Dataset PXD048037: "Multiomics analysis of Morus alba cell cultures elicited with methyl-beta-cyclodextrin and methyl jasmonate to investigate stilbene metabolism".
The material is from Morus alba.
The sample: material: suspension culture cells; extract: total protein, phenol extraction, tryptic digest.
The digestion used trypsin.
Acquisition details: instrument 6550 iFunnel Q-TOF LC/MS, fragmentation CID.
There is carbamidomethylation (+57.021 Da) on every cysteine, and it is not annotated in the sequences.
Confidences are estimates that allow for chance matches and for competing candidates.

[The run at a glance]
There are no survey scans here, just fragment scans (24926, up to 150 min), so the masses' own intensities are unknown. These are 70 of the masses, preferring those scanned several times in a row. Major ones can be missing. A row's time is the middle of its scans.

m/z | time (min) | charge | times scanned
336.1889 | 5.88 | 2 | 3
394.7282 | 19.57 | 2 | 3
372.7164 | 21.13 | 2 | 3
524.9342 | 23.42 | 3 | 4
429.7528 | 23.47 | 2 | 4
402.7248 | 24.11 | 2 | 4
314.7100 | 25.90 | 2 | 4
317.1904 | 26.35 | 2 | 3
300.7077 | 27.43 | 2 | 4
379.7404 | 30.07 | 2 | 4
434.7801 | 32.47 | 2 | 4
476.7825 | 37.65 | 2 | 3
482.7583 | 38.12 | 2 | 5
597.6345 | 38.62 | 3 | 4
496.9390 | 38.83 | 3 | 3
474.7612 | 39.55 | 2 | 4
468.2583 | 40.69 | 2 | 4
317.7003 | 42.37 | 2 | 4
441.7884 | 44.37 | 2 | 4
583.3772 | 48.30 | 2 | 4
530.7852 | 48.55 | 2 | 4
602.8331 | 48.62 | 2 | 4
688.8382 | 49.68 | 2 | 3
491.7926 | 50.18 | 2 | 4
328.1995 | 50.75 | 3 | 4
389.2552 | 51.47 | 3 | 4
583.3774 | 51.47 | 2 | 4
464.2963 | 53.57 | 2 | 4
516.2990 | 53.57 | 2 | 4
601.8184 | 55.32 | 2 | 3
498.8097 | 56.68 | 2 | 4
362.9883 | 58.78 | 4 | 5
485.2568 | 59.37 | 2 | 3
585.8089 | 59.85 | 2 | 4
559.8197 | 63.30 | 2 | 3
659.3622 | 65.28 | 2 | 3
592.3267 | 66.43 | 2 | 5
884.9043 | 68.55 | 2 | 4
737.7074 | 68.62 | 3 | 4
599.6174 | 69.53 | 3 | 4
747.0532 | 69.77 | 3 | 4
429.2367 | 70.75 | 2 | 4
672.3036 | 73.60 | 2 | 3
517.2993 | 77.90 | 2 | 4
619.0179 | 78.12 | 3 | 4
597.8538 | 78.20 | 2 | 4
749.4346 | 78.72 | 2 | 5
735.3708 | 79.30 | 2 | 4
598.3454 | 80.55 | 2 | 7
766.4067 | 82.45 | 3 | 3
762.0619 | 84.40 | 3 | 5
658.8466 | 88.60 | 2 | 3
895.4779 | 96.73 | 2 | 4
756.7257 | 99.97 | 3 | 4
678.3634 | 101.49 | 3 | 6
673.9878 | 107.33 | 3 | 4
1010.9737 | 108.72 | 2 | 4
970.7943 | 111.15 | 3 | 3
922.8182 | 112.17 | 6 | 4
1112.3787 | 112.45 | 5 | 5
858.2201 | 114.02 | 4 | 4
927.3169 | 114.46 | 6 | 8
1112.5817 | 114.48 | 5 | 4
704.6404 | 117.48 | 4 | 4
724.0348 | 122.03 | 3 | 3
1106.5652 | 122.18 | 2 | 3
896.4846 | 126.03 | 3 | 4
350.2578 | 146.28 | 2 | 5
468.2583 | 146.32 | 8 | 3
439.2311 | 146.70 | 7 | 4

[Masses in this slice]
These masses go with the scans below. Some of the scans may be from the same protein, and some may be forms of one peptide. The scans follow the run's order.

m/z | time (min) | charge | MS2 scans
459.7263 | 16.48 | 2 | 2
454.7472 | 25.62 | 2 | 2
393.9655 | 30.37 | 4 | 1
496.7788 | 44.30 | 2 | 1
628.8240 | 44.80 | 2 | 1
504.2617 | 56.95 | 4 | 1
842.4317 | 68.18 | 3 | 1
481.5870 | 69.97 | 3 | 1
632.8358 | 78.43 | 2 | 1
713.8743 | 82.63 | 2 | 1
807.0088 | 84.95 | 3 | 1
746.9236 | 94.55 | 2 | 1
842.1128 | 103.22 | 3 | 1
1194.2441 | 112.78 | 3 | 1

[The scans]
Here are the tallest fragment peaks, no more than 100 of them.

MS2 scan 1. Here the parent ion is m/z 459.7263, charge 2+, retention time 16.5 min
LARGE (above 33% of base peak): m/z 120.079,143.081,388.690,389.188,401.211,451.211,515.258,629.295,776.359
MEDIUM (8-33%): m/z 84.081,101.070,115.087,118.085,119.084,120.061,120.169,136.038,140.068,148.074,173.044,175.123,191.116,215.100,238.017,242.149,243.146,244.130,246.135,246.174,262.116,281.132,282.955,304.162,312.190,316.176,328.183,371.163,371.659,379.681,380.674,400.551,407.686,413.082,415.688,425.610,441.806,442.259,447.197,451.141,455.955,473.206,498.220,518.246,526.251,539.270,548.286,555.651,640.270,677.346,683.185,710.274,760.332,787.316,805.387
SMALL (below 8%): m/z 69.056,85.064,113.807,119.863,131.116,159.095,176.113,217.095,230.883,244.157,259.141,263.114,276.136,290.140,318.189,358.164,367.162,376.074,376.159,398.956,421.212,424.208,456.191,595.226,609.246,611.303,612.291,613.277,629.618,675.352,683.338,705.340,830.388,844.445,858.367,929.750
Peak assignments: y2 at 304.162, y3 at 401.211, y4 at 515.258, y5 at 629.295, y6 at 776.359, y6^2 at 388.690, y7^2 at 424.208, b2 at 143.081, b5 at 518.246, y6-H2O^2 at 379.681, y7-NH3 at 830.388, y7-NH3^2 at 415.688, a2 at 115.087, prec-NH3^2 at 451.211, internal FNN at 376.159, internal AFNN at 447.197, imm(F) at 120.079, y6^2 isotope at 389.188
Top hit: AAFNNPER (0.99)
Protein: Ubiquitin receptor RAD23 (L484_008644, W9SB85, Morus notabilis)

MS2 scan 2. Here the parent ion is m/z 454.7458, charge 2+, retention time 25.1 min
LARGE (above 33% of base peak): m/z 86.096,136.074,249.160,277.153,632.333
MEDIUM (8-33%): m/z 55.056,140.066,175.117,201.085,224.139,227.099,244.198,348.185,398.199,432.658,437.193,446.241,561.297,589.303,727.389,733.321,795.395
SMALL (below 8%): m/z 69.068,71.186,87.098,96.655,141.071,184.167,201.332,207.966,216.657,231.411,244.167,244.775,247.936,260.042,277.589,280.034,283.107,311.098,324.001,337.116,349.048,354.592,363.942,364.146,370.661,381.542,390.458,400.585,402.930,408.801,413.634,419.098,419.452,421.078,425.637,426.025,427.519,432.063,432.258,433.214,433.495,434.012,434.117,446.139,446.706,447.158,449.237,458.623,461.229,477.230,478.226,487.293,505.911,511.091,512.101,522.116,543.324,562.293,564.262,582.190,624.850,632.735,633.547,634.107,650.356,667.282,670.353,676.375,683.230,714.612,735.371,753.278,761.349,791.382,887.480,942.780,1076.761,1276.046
Peak assignments: y1 at 175.117, y4 at 432.258, y5 at 561.297, y6 at 632.333, y7 at 795.395, y7^2 at 398.199, b2 at 277.153, b3 at 348.185, b4 at 477.230, b5 at 564.262, a2 at 249.160, a4 at 449.237, internal AE at 201.085, internal YAE at 364.146, imm(L/I) at 86.096, imm(Y) at 136.074, imm(L/I) isotope at 87.098
Top hit: LYAESVAR (0.98)
Protein: Guanosine nucleotide diphosphate dissociation inhibitor (L484_020326, W9RN40, Morus notabilis)

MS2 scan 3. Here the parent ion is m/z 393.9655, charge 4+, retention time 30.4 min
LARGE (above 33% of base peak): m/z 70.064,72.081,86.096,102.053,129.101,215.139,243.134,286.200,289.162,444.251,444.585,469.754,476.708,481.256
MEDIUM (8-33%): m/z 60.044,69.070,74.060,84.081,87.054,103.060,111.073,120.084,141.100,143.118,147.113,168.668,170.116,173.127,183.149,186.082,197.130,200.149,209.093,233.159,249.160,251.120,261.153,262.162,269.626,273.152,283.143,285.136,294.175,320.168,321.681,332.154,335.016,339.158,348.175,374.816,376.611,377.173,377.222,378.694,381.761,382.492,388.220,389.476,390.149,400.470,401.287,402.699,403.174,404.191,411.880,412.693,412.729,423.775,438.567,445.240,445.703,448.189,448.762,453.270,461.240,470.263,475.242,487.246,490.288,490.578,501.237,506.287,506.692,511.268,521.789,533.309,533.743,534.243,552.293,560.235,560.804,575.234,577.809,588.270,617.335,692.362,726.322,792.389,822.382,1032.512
Peak assignments: y2 at 289.162, y3 at 404.191, y4 at 501.237, y4^2 at 251.120, y5 at 588.270, y7 at 822.382, y9^2 at 511.268, y10^2 at 560.804, y11^2 at 617.335, y12^3 at 444.251, b2 at 243.134, b4 at 453.270, y10-NH3^2 at 552.293, a2 at 215.139, imm(S) at 60.044, imm(P) at 70.064, imm(V) at 72.081, imm(K-NH3) at 84.081, imm(L/I) at 86.096, imm(N) at 87.054, y12^3 isotope at 444.585
Top hit: LEPLVAKPHSPDNR (0.90)
Protein: 3-isopropylmalate dehydratase (L484_011268, W9RYX0, Morus notabilis)

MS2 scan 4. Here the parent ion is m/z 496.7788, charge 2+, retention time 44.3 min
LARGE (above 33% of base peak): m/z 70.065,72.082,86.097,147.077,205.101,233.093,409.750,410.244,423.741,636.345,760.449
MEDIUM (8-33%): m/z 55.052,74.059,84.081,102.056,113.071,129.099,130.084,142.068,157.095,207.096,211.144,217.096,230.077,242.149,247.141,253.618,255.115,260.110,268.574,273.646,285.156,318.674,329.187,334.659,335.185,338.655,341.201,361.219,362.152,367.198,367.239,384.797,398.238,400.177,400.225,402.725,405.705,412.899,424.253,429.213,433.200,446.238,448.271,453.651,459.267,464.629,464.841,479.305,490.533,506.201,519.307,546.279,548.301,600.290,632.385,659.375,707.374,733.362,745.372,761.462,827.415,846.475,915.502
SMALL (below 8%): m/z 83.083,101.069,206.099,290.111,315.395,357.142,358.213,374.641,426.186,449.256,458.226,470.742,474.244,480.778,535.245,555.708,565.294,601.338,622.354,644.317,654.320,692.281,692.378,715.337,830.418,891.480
Peak assignments: y3 at 335.185, y4 at 448.271, y5 at 519.307, y6 at 632.385, y8 at 760.449, y9 at 891.480, y9^2 at 446.238, b2 at 233.093, b3 at 290.111, y1-H2O at 129.099, y1-NH3 at 130.084, a1 at 74.059, a2 at 205.101, internal GAL at 242.149, imm(K-NH3) at 84.081, imm(L/I) at 86.097
Top hit: TMGALALTSK (0.99)
Protein: acetylornithine transaminase (L484_016256, W9R2Z0, Morus notabilis)

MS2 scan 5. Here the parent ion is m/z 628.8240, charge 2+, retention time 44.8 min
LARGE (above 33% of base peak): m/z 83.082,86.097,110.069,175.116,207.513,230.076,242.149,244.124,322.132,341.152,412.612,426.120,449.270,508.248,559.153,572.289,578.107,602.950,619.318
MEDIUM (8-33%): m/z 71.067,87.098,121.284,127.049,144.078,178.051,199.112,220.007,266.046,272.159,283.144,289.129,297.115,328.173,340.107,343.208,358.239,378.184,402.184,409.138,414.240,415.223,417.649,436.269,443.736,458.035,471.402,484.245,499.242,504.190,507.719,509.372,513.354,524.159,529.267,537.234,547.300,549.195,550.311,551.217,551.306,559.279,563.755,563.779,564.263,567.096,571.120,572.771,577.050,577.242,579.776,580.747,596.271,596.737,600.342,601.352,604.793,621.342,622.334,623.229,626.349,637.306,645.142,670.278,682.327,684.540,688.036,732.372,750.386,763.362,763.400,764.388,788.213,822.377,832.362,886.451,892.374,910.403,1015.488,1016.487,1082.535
Peak assignments: y1 at 175.116, y5 at 621.342, y7 at 886.451, y7^2 at 443.736, y8 at 1015.488, y9^2 at 572.289, b2 at 242.149, b4 at 508.248, b7 at 822.377, b9 at 1082.535, y6-NH3 at 732.372, y8-H2O^2 at 499.242, imm(L/I) at 86.097, imm(H) at 110.069
Top hit: IQEHQADFLR (0.99)
Protein: Ubiquitin receptor RAD23 (L484_008644, W9SB85, Morus notabilis)

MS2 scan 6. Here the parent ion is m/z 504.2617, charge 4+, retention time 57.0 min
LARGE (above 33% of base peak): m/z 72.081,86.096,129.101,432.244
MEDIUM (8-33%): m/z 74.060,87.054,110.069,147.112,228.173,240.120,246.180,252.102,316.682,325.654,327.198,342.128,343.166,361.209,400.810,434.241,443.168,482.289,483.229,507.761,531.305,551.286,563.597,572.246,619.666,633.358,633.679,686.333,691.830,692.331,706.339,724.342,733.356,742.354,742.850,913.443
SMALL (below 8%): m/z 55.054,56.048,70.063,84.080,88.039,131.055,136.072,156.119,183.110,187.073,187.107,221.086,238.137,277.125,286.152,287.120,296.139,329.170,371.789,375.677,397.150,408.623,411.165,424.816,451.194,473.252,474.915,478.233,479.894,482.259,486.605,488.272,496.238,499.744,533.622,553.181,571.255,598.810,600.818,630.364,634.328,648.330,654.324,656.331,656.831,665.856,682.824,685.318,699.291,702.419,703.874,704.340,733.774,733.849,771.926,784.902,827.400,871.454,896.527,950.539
Peak assignments: y1 at 147.112, y1^2 at 74.060, y2 at 246.180, y3 at 361.209, y4 at 432.244, y5 at 531.305, y6^2 at 316.682, y10^2 at 551.286, y11^2 at 600.818, b3 at 296.139, b5 at 572.246, b6 at 685.318, b6^2 at 343.166, b8 at 913.443, b11^2 at 634.328, b12^2 at 691.830, b13^2 at 742.354, b15^2 at 827.400, y1-H2O at 129.101, y9-H2O^2 at 478.233, y12-H2O^2 at 656.331, y12-NH3^2 at 656.831, b12-H2O^2 at 682.824, b13-H2O^2 at 733.356, b13-NH3^2 at 733.849, internal PED at 342.128, imm(P) at 70.063, imm(V) at 72.081, imm(K-NH3) at 84.080, imm(L/I) at 86.096, imm(D) at 88.039, imm(H) at 110.069, b12^2 isotope at 692.331, b13^2 isotope at 742.850
Top hit: GTHFEIEVKPEDTVADVK (0.99)
Protein: Ubiquitin receptor RAD23 (L484_008644, W9SB85, Morus notabilis)

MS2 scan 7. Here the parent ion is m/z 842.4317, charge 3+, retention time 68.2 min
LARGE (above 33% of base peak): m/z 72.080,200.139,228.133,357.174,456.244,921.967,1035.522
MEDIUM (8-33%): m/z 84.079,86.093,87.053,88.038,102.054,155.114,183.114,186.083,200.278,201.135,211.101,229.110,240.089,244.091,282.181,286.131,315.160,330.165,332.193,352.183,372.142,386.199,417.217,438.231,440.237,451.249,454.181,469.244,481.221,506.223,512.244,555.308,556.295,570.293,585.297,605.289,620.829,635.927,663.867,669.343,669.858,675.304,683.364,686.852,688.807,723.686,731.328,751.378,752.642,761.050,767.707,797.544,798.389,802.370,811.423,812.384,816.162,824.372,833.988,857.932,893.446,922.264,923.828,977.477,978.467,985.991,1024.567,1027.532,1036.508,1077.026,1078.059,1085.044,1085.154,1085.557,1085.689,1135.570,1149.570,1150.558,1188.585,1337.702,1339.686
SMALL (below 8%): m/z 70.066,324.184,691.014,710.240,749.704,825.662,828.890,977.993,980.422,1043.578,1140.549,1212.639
Peak assignments: y3 at 332.193, y4 at 469.244, y10^2 at 585.297, y11^2 at 620.829, y12 at 1337.702, y12^2 at 669.343, y15^2 at 857.932, y16^2 at 893.446, y17^2 at 921.967, y18^2 at 985.991, y19^2 at 1035.522, y20^2 at 1085.044, y21^2 at 1149.570, b2 at 228.133, b3 at 357.174, b4 at 456.244, b5 at 555.308, b6 at 683.364, b8 at 811.423, b11 at 1188.585, y3-NH3 at 315.160, y18-NH3^2 at 977.477, y21-H2O^2 at 1140.549, b4-H2O at 438.231, a1 at 87.053, a2 at 200.139, internal GAD at 244.091, internal PASQQ at 512.244, imm(P) at 70.066, imm(V) at 72.080, imm(K-NH3) at 84.079, imm(L/I) at 86.093, imm(D) at 88.038, imm(E) at 102.054
Top hit: NIEVVQGADVYPASQQMLIHQGK (0.99)
Protein: a variant or close relative of Ubiquitin receptor RAD23 (L484_008644, W9SB85, Morus notabilis)

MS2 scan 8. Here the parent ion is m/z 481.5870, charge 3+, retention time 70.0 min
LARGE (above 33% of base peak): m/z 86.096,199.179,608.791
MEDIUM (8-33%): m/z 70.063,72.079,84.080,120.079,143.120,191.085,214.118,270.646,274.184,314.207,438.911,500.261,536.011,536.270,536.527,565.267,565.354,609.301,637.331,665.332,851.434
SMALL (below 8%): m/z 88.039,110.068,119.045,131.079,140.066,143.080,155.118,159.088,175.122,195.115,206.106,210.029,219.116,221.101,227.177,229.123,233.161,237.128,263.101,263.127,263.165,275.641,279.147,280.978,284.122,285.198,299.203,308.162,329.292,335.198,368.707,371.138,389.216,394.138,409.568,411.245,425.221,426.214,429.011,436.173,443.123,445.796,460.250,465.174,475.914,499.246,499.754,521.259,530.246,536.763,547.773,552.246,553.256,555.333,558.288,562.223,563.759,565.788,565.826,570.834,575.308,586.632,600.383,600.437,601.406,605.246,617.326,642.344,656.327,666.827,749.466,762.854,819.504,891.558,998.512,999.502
Peak assignments: y1 at 175.122, y2 at 274.184, y4^2 at 270.646, y5 at 637.331, y6^2 at 368.707, y7 at 851.434, y7^2 at 426.214, y8 at 998.512, y8^2 at 499.754, y9^2 at 565.267, y10^2 at 608.791, y11^2 at 665.332, b2 at 227.177, b3 at 314.207, y11-H2O^2 at 656.327, a2 at 199.179, prec-NH3^3 at 475.914, internal FD at 263.101, imm(P) at 70.063, imm(V) at 72.079, imm(L/I) at 86.096, imm(D) at 88.039, imm(F) at 120.079
Top hit: ILSMFDVPHEVR (0.99)
Protein: phosphoribosylaminoimidazole carboxylase (L484_024548, W9RQT0, Morus notabilis)

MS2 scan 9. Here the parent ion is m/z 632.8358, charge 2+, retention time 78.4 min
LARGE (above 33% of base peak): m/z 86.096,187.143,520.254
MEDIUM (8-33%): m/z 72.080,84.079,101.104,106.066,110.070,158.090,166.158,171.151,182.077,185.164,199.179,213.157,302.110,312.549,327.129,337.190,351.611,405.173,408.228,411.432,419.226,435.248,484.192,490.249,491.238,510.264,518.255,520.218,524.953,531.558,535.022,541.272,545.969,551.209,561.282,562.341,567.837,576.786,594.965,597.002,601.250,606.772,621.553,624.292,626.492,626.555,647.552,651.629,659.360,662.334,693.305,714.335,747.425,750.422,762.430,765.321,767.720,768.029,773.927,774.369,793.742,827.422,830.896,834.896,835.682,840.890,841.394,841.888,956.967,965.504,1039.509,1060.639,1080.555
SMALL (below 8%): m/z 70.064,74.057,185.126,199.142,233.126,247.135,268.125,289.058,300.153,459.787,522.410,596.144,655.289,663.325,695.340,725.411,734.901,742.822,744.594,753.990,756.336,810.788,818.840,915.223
Peak assignments: nothing assigned
Top hit: not identified

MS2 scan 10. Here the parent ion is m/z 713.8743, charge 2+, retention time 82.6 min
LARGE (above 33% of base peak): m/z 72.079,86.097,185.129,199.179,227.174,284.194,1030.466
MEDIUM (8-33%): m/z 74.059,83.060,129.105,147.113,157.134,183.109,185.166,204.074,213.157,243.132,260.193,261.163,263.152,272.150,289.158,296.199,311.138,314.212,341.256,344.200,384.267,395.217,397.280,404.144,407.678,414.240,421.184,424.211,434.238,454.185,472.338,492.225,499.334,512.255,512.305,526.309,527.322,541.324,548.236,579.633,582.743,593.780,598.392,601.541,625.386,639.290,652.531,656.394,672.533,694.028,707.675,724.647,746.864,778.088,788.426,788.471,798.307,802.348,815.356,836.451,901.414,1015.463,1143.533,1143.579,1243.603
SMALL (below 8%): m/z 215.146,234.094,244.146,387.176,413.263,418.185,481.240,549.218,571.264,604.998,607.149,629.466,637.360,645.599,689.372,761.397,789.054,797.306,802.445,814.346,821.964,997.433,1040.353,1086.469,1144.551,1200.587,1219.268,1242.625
Peak assignments: y1 at 147.113, y3 at 421.184, y4 at 492.225, y5 at 639.290, y6 at 802.348, y7 at 901.414, y8 at 1030.466, y9 at 1143.533, y10 at 1242.625, b2 at 185.129, b3 at 284.194, b4 at 397.280, b6 at 625.386, b7 at 788.471, a2 at 157.134, internal VYFA at 481.240, imm(V) at 72.079, imm(L/I) at 86.097
Top hit: ALVLEVYFACNK (0.99)
Protein: Ubiquitin receptor RAD23 (L484_008644, W9SB85, Morus notabilis)

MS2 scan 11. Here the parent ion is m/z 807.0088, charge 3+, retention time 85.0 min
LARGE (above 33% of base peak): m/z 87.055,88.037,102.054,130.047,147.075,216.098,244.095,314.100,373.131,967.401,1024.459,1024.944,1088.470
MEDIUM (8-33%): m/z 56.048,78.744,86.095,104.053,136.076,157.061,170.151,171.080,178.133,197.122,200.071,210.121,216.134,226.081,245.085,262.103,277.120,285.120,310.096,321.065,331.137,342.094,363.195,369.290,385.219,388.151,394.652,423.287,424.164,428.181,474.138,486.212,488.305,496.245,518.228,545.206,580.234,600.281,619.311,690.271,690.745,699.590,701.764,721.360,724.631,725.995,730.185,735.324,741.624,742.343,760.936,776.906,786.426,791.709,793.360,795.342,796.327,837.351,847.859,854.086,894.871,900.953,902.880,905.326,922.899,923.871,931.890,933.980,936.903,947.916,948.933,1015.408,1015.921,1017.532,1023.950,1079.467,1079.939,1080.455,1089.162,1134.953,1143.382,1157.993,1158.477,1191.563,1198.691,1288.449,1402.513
Peak assignments: y1 at 147.075, y2 at 262.103, y7 at 905.326, y10 at 1288.449, y15^2 at 931.890, y16^2 at 967.401, y17^2 at 1023.950, y18^2 at 1088.470, b2 at 244.095, b3 at 373.131, b4 at 486.212, b7 at 742.343, b18^2 at 1079.467, y4-H2O at 474.138, y18-NH3^2 at 1079.939, b2-H2O at 226.081, a1 at 87.055, a2 at 216.098, imm(L/I) at 86.095, imm(E) at 102.054, imm(M) at 104.053, imm(Y) at 136.076
Top hit: NEELAANYLLDHMHEFDDDQ (0.90)
Protein: Ubiquitin receptor RAD23 (L484_008644, W9SB85, Morus notabilis)

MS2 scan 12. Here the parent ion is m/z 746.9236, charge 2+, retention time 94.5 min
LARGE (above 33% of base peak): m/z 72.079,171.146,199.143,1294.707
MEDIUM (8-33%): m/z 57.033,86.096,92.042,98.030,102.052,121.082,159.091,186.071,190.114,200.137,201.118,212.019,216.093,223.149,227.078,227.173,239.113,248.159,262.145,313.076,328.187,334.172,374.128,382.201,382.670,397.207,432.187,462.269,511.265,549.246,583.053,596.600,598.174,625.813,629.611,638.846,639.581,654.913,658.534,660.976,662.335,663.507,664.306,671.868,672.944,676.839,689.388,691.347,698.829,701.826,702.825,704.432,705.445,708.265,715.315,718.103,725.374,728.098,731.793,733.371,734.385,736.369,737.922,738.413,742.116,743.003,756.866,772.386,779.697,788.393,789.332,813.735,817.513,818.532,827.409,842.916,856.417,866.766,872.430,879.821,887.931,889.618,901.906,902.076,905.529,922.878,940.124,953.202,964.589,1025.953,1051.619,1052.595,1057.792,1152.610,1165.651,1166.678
Peak assignments: y2 at 248.159, y6 at 704.432, y7 at 817.513, y8 at 964.589, y9 at 1051.619, y10 at 1165.651, y11 at 1294.707, b2 at 199.143, b3 at 328.187, y11-H2O^2 at 638.846, b7-NH3 at 772.386, a2 at 171.146, prec-H2O^2 at 737.922, prec-NH3^2 at 738.413, imm(V) at 72.079, imm(L/I) at 86.096
Top hit: VVENSFIVIMITK (0.99)
Protein: Ubiquitin receptor RAD23 (L484_008644, W9SB85, Morus notabilis)

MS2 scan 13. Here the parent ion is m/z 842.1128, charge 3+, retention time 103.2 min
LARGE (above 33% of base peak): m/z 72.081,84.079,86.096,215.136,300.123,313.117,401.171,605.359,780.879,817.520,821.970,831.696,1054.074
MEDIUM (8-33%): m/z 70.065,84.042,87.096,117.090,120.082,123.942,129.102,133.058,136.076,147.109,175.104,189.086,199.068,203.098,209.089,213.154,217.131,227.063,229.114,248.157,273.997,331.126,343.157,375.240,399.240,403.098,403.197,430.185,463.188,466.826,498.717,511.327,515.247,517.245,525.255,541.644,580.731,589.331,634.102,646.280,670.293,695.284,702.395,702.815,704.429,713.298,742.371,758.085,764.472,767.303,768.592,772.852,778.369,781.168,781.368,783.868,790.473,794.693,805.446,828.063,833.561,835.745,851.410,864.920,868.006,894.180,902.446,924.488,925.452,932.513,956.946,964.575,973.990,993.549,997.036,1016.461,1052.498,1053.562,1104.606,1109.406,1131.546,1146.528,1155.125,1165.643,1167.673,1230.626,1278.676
Against scan 12, the neutral mass is about 1031.48 Da heavier. The peaks in common include scan 12's y2, y6, y7, y8 and y10. Moved by the same mass: scan 12's b2 to 1230.626 (b11 here).
Peak assignments: y1 at 147.109, y2 at 248.157, y5 at 605.359, y6 at 704.429, y7 at 817.520, y8 at 964.575, y10 at 1165.643, y15^2 at 868.006, y16^2 at 932.513, y17^2 at 997.036, y18^2 at 1053.562, b10 at 1131.546, b11 at 1230.626, b14^2 at 780.879, y1-H2O at 129.102, b2-H2O at 199.068, b3-H2O at 300.123, b4-H2O at 401.171, b16-NH3^2 at 902.446, a2 at 189.086, internal ENS at 331.126, internal VEN at 343.157, imm(V) at 72.081, imm(E-H2O) at 84.042, imm(K-NH3) at 84.079, imm(L/I) at 86.096, imm(F) at 120.082
Top hit: DTTTLEENKVVENSFIVIMITK (0.99)
Protein: Ubiquitin receptor RAD23 (L484_008644, W9SB85, Morus notabilis)

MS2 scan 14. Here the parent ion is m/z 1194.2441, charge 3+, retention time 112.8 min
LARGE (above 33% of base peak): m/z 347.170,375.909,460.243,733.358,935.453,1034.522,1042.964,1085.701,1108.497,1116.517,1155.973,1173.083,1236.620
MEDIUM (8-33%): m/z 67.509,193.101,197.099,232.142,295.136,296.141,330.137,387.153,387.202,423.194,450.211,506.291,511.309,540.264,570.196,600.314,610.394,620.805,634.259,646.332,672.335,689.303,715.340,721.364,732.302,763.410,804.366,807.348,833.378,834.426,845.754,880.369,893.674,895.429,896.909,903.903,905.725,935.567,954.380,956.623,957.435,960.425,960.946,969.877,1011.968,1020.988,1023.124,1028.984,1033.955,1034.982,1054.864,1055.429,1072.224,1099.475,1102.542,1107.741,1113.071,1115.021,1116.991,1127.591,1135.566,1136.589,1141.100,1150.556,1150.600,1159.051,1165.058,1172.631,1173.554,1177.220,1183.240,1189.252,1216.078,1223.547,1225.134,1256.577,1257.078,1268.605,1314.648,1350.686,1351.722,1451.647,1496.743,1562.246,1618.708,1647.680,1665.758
Peak assignments: y2 at 232.142, y3 at 347.170, y4 at 460.243, y5 at 646.332, y6 at 733.358, y7 at 834.426, y8 at 935.453, y9 at 1034.522, y10 at 1135.566, y11 at 1236.620, y22^2 at 1216.078, b3 at 296.141, b4^2 at 197.099, b5 at 450.211, b8 at 763.410, b11^2 at 540.264, b12 at 1150.556, b17 at 1665.758, b17^2 at 833.378, b21^2 at 1042.964, b22^2 at 1116.517, y3-NH3 at 330.137, y6-H2O at 715.340, y20-NH3^2 at 1115.021, b19-NH3^2 at 896.909, b20-H2O^2 at 960.425, b20-NH3^2 at 960.946, b21-H2O^2 at 1033.955, b26-H2O^2 at 1314.648, internal SWL at 387.202
Top hit: HTGPGLLSMANAGQDTNGSQFFITTVTTSWLDGR (0.99)
Protein: Peptidyl-prolyl cis-trans isomerase (L484_022005, W9RP45, Morus notabilis)

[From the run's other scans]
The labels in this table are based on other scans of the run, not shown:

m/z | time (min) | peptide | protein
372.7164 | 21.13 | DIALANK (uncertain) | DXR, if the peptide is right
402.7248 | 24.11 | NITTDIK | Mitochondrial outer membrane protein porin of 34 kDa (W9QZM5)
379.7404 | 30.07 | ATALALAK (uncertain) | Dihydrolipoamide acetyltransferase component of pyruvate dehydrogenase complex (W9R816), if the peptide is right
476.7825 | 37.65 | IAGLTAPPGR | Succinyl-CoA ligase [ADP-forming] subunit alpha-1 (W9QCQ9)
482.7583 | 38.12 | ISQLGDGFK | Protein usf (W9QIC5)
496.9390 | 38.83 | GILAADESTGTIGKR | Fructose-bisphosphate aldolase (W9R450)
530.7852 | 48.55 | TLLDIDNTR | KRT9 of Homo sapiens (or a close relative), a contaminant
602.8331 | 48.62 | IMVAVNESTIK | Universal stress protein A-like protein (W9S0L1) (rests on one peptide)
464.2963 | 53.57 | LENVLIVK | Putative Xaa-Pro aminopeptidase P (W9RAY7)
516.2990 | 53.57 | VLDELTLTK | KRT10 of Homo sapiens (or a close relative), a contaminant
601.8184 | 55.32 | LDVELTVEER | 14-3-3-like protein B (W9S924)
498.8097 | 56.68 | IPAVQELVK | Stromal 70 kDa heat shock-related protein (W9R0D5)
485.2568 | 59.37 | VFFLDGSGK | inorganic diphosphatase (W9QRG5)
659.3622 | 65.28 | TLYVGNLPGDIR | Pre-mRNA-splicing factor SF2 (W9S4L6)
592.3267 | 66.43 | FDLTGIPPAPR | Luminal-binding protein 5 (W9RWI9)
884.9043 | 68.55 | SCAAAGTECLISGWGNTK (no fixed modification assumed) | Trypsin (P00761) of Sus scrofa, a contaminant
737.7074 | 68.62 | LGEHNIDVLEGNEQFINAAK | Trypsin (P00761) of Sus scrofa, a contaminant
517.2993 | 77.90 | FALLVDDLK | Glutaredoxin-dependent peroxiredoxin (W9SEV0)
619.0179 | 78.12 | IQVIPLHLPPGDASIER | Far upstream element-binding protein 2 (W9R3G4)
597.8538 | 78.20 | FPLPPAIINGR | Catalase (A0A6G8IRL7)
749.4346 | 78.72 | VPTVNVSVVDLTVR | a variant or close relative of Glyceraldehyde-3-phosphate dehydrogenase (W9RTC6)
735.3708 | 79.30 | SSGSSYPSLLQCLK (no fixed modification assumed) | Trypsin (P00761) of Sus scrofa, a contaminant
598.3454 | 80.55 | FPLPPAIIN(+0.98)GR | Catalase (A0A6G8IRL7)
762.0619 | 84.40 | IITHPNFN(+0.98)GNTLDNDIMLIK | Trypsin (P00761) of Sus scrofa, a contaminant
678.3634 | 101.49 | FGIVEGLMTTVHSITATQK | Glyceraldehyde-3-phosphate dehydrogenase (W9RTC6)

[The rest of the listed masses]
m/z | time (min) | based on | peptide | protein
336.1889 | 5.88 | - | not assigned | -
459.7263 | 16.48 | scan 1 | AAFNNPER | Ubiquitin receptor RAD23 (W9SB85)
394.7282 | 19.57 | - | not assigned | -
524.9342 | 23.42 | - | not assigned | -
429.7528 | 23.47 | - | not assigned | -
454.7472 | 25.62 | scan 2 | LYAESVAR | Guanosine nucleotide diphosphate dissociation inhibitor (W9RN40)
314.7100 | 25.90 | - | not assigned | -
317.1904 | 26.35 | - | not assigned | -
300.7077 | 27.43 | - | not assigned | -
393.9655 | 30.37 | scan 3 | LEPLVAKPHSPDNR | 3-isopropylmalate dehydratase (W9RYX0)
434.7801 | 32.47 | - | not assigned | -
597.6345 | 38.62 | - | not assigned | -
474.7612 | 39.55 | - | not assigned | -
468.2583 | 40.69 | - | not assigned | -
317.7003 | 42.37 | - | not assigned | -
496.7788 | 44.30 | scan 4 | TMGALALTSK | acetylornithine transaminase (W9R2Z0)
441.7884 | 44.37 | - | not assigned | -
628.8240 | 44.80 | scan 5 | IQEHQADFLR | Ubiquitin receptor RAD23 (W9SB85)
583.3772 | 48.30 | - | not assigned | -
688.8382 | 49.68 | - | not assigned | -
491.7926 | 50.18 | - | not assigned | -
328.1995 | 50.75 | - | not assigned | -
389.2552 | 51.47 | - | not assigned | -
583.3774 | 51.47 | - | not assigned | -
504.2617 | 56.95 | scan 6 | GTHFEIEVKPEDTVADVK | Ubiquitin receptor RAD23 (W9SB85)
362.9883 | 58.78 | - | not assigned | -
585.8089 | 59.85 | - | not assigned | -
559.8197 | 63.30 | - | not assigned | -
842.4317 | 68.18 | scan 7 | NIEVVQGADVYPASQQMLIHQGK | a variant or close relative of Ubiquitin receptor RAD23 (W9SB85)
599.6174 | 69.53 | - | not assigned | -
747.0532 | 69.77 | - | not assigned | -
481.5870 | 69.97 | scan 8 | ILSMFDVPHEVR | phosphoribosylaminoimidazole carboxylase (W9RQT0)
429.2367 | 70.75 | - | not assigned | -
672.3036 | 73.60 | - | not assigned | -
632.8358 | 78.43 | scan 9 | not assigned | -
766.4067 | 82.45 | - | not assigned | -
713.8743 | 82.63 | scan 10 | ALVLEVYFACNK | Ubiquitin receptor RAD23 (W9SB85)
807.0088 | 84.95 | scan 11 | NEELAANYLLDHMHEFDDDQ | Ubiquitin receptor RAD23 (W9SB85)
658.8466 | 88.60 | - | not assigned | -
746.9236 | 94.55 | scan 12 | VVENSFIVIMITK | Ubiquitin receptor RAD23 (W9SB85)
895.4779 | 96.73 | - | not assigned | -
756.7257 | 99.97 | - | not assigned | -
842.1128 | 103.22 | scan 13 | DTTTLEENKVVENSFIVIMITK | Ubiquitin receptor RAD23 (W9SB85)
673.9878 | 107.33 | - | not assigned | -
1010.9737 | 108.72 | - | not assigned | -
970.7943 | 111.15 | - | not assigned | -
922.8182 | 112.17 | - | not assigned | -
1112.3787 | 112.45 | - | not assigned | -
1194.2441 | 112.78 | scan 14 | HTGPGLLSMANAGQDTNGSQFFITTVTTSWLDGR | Peptidyl-prolyl cis-trans isomerase (W9RP45)
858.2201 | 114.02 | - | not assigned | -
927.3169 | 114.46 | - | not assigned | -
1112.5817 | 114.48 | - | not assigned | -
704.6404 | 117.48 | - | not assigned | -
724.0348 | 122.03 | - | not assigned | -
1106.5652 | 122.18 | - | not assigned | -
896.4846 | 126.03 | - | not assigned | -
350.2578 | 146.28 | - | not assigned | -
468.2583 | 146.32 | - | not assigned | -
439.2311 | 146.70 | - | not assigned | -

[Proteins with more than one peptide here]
- Scans 1, 5, 6, 7, 10, 11, 12 and 13: 8 peptides of Ubiquitin receptor RAD23 (L484_008644, W9SB85, Morus notabilis) or of its close relatives.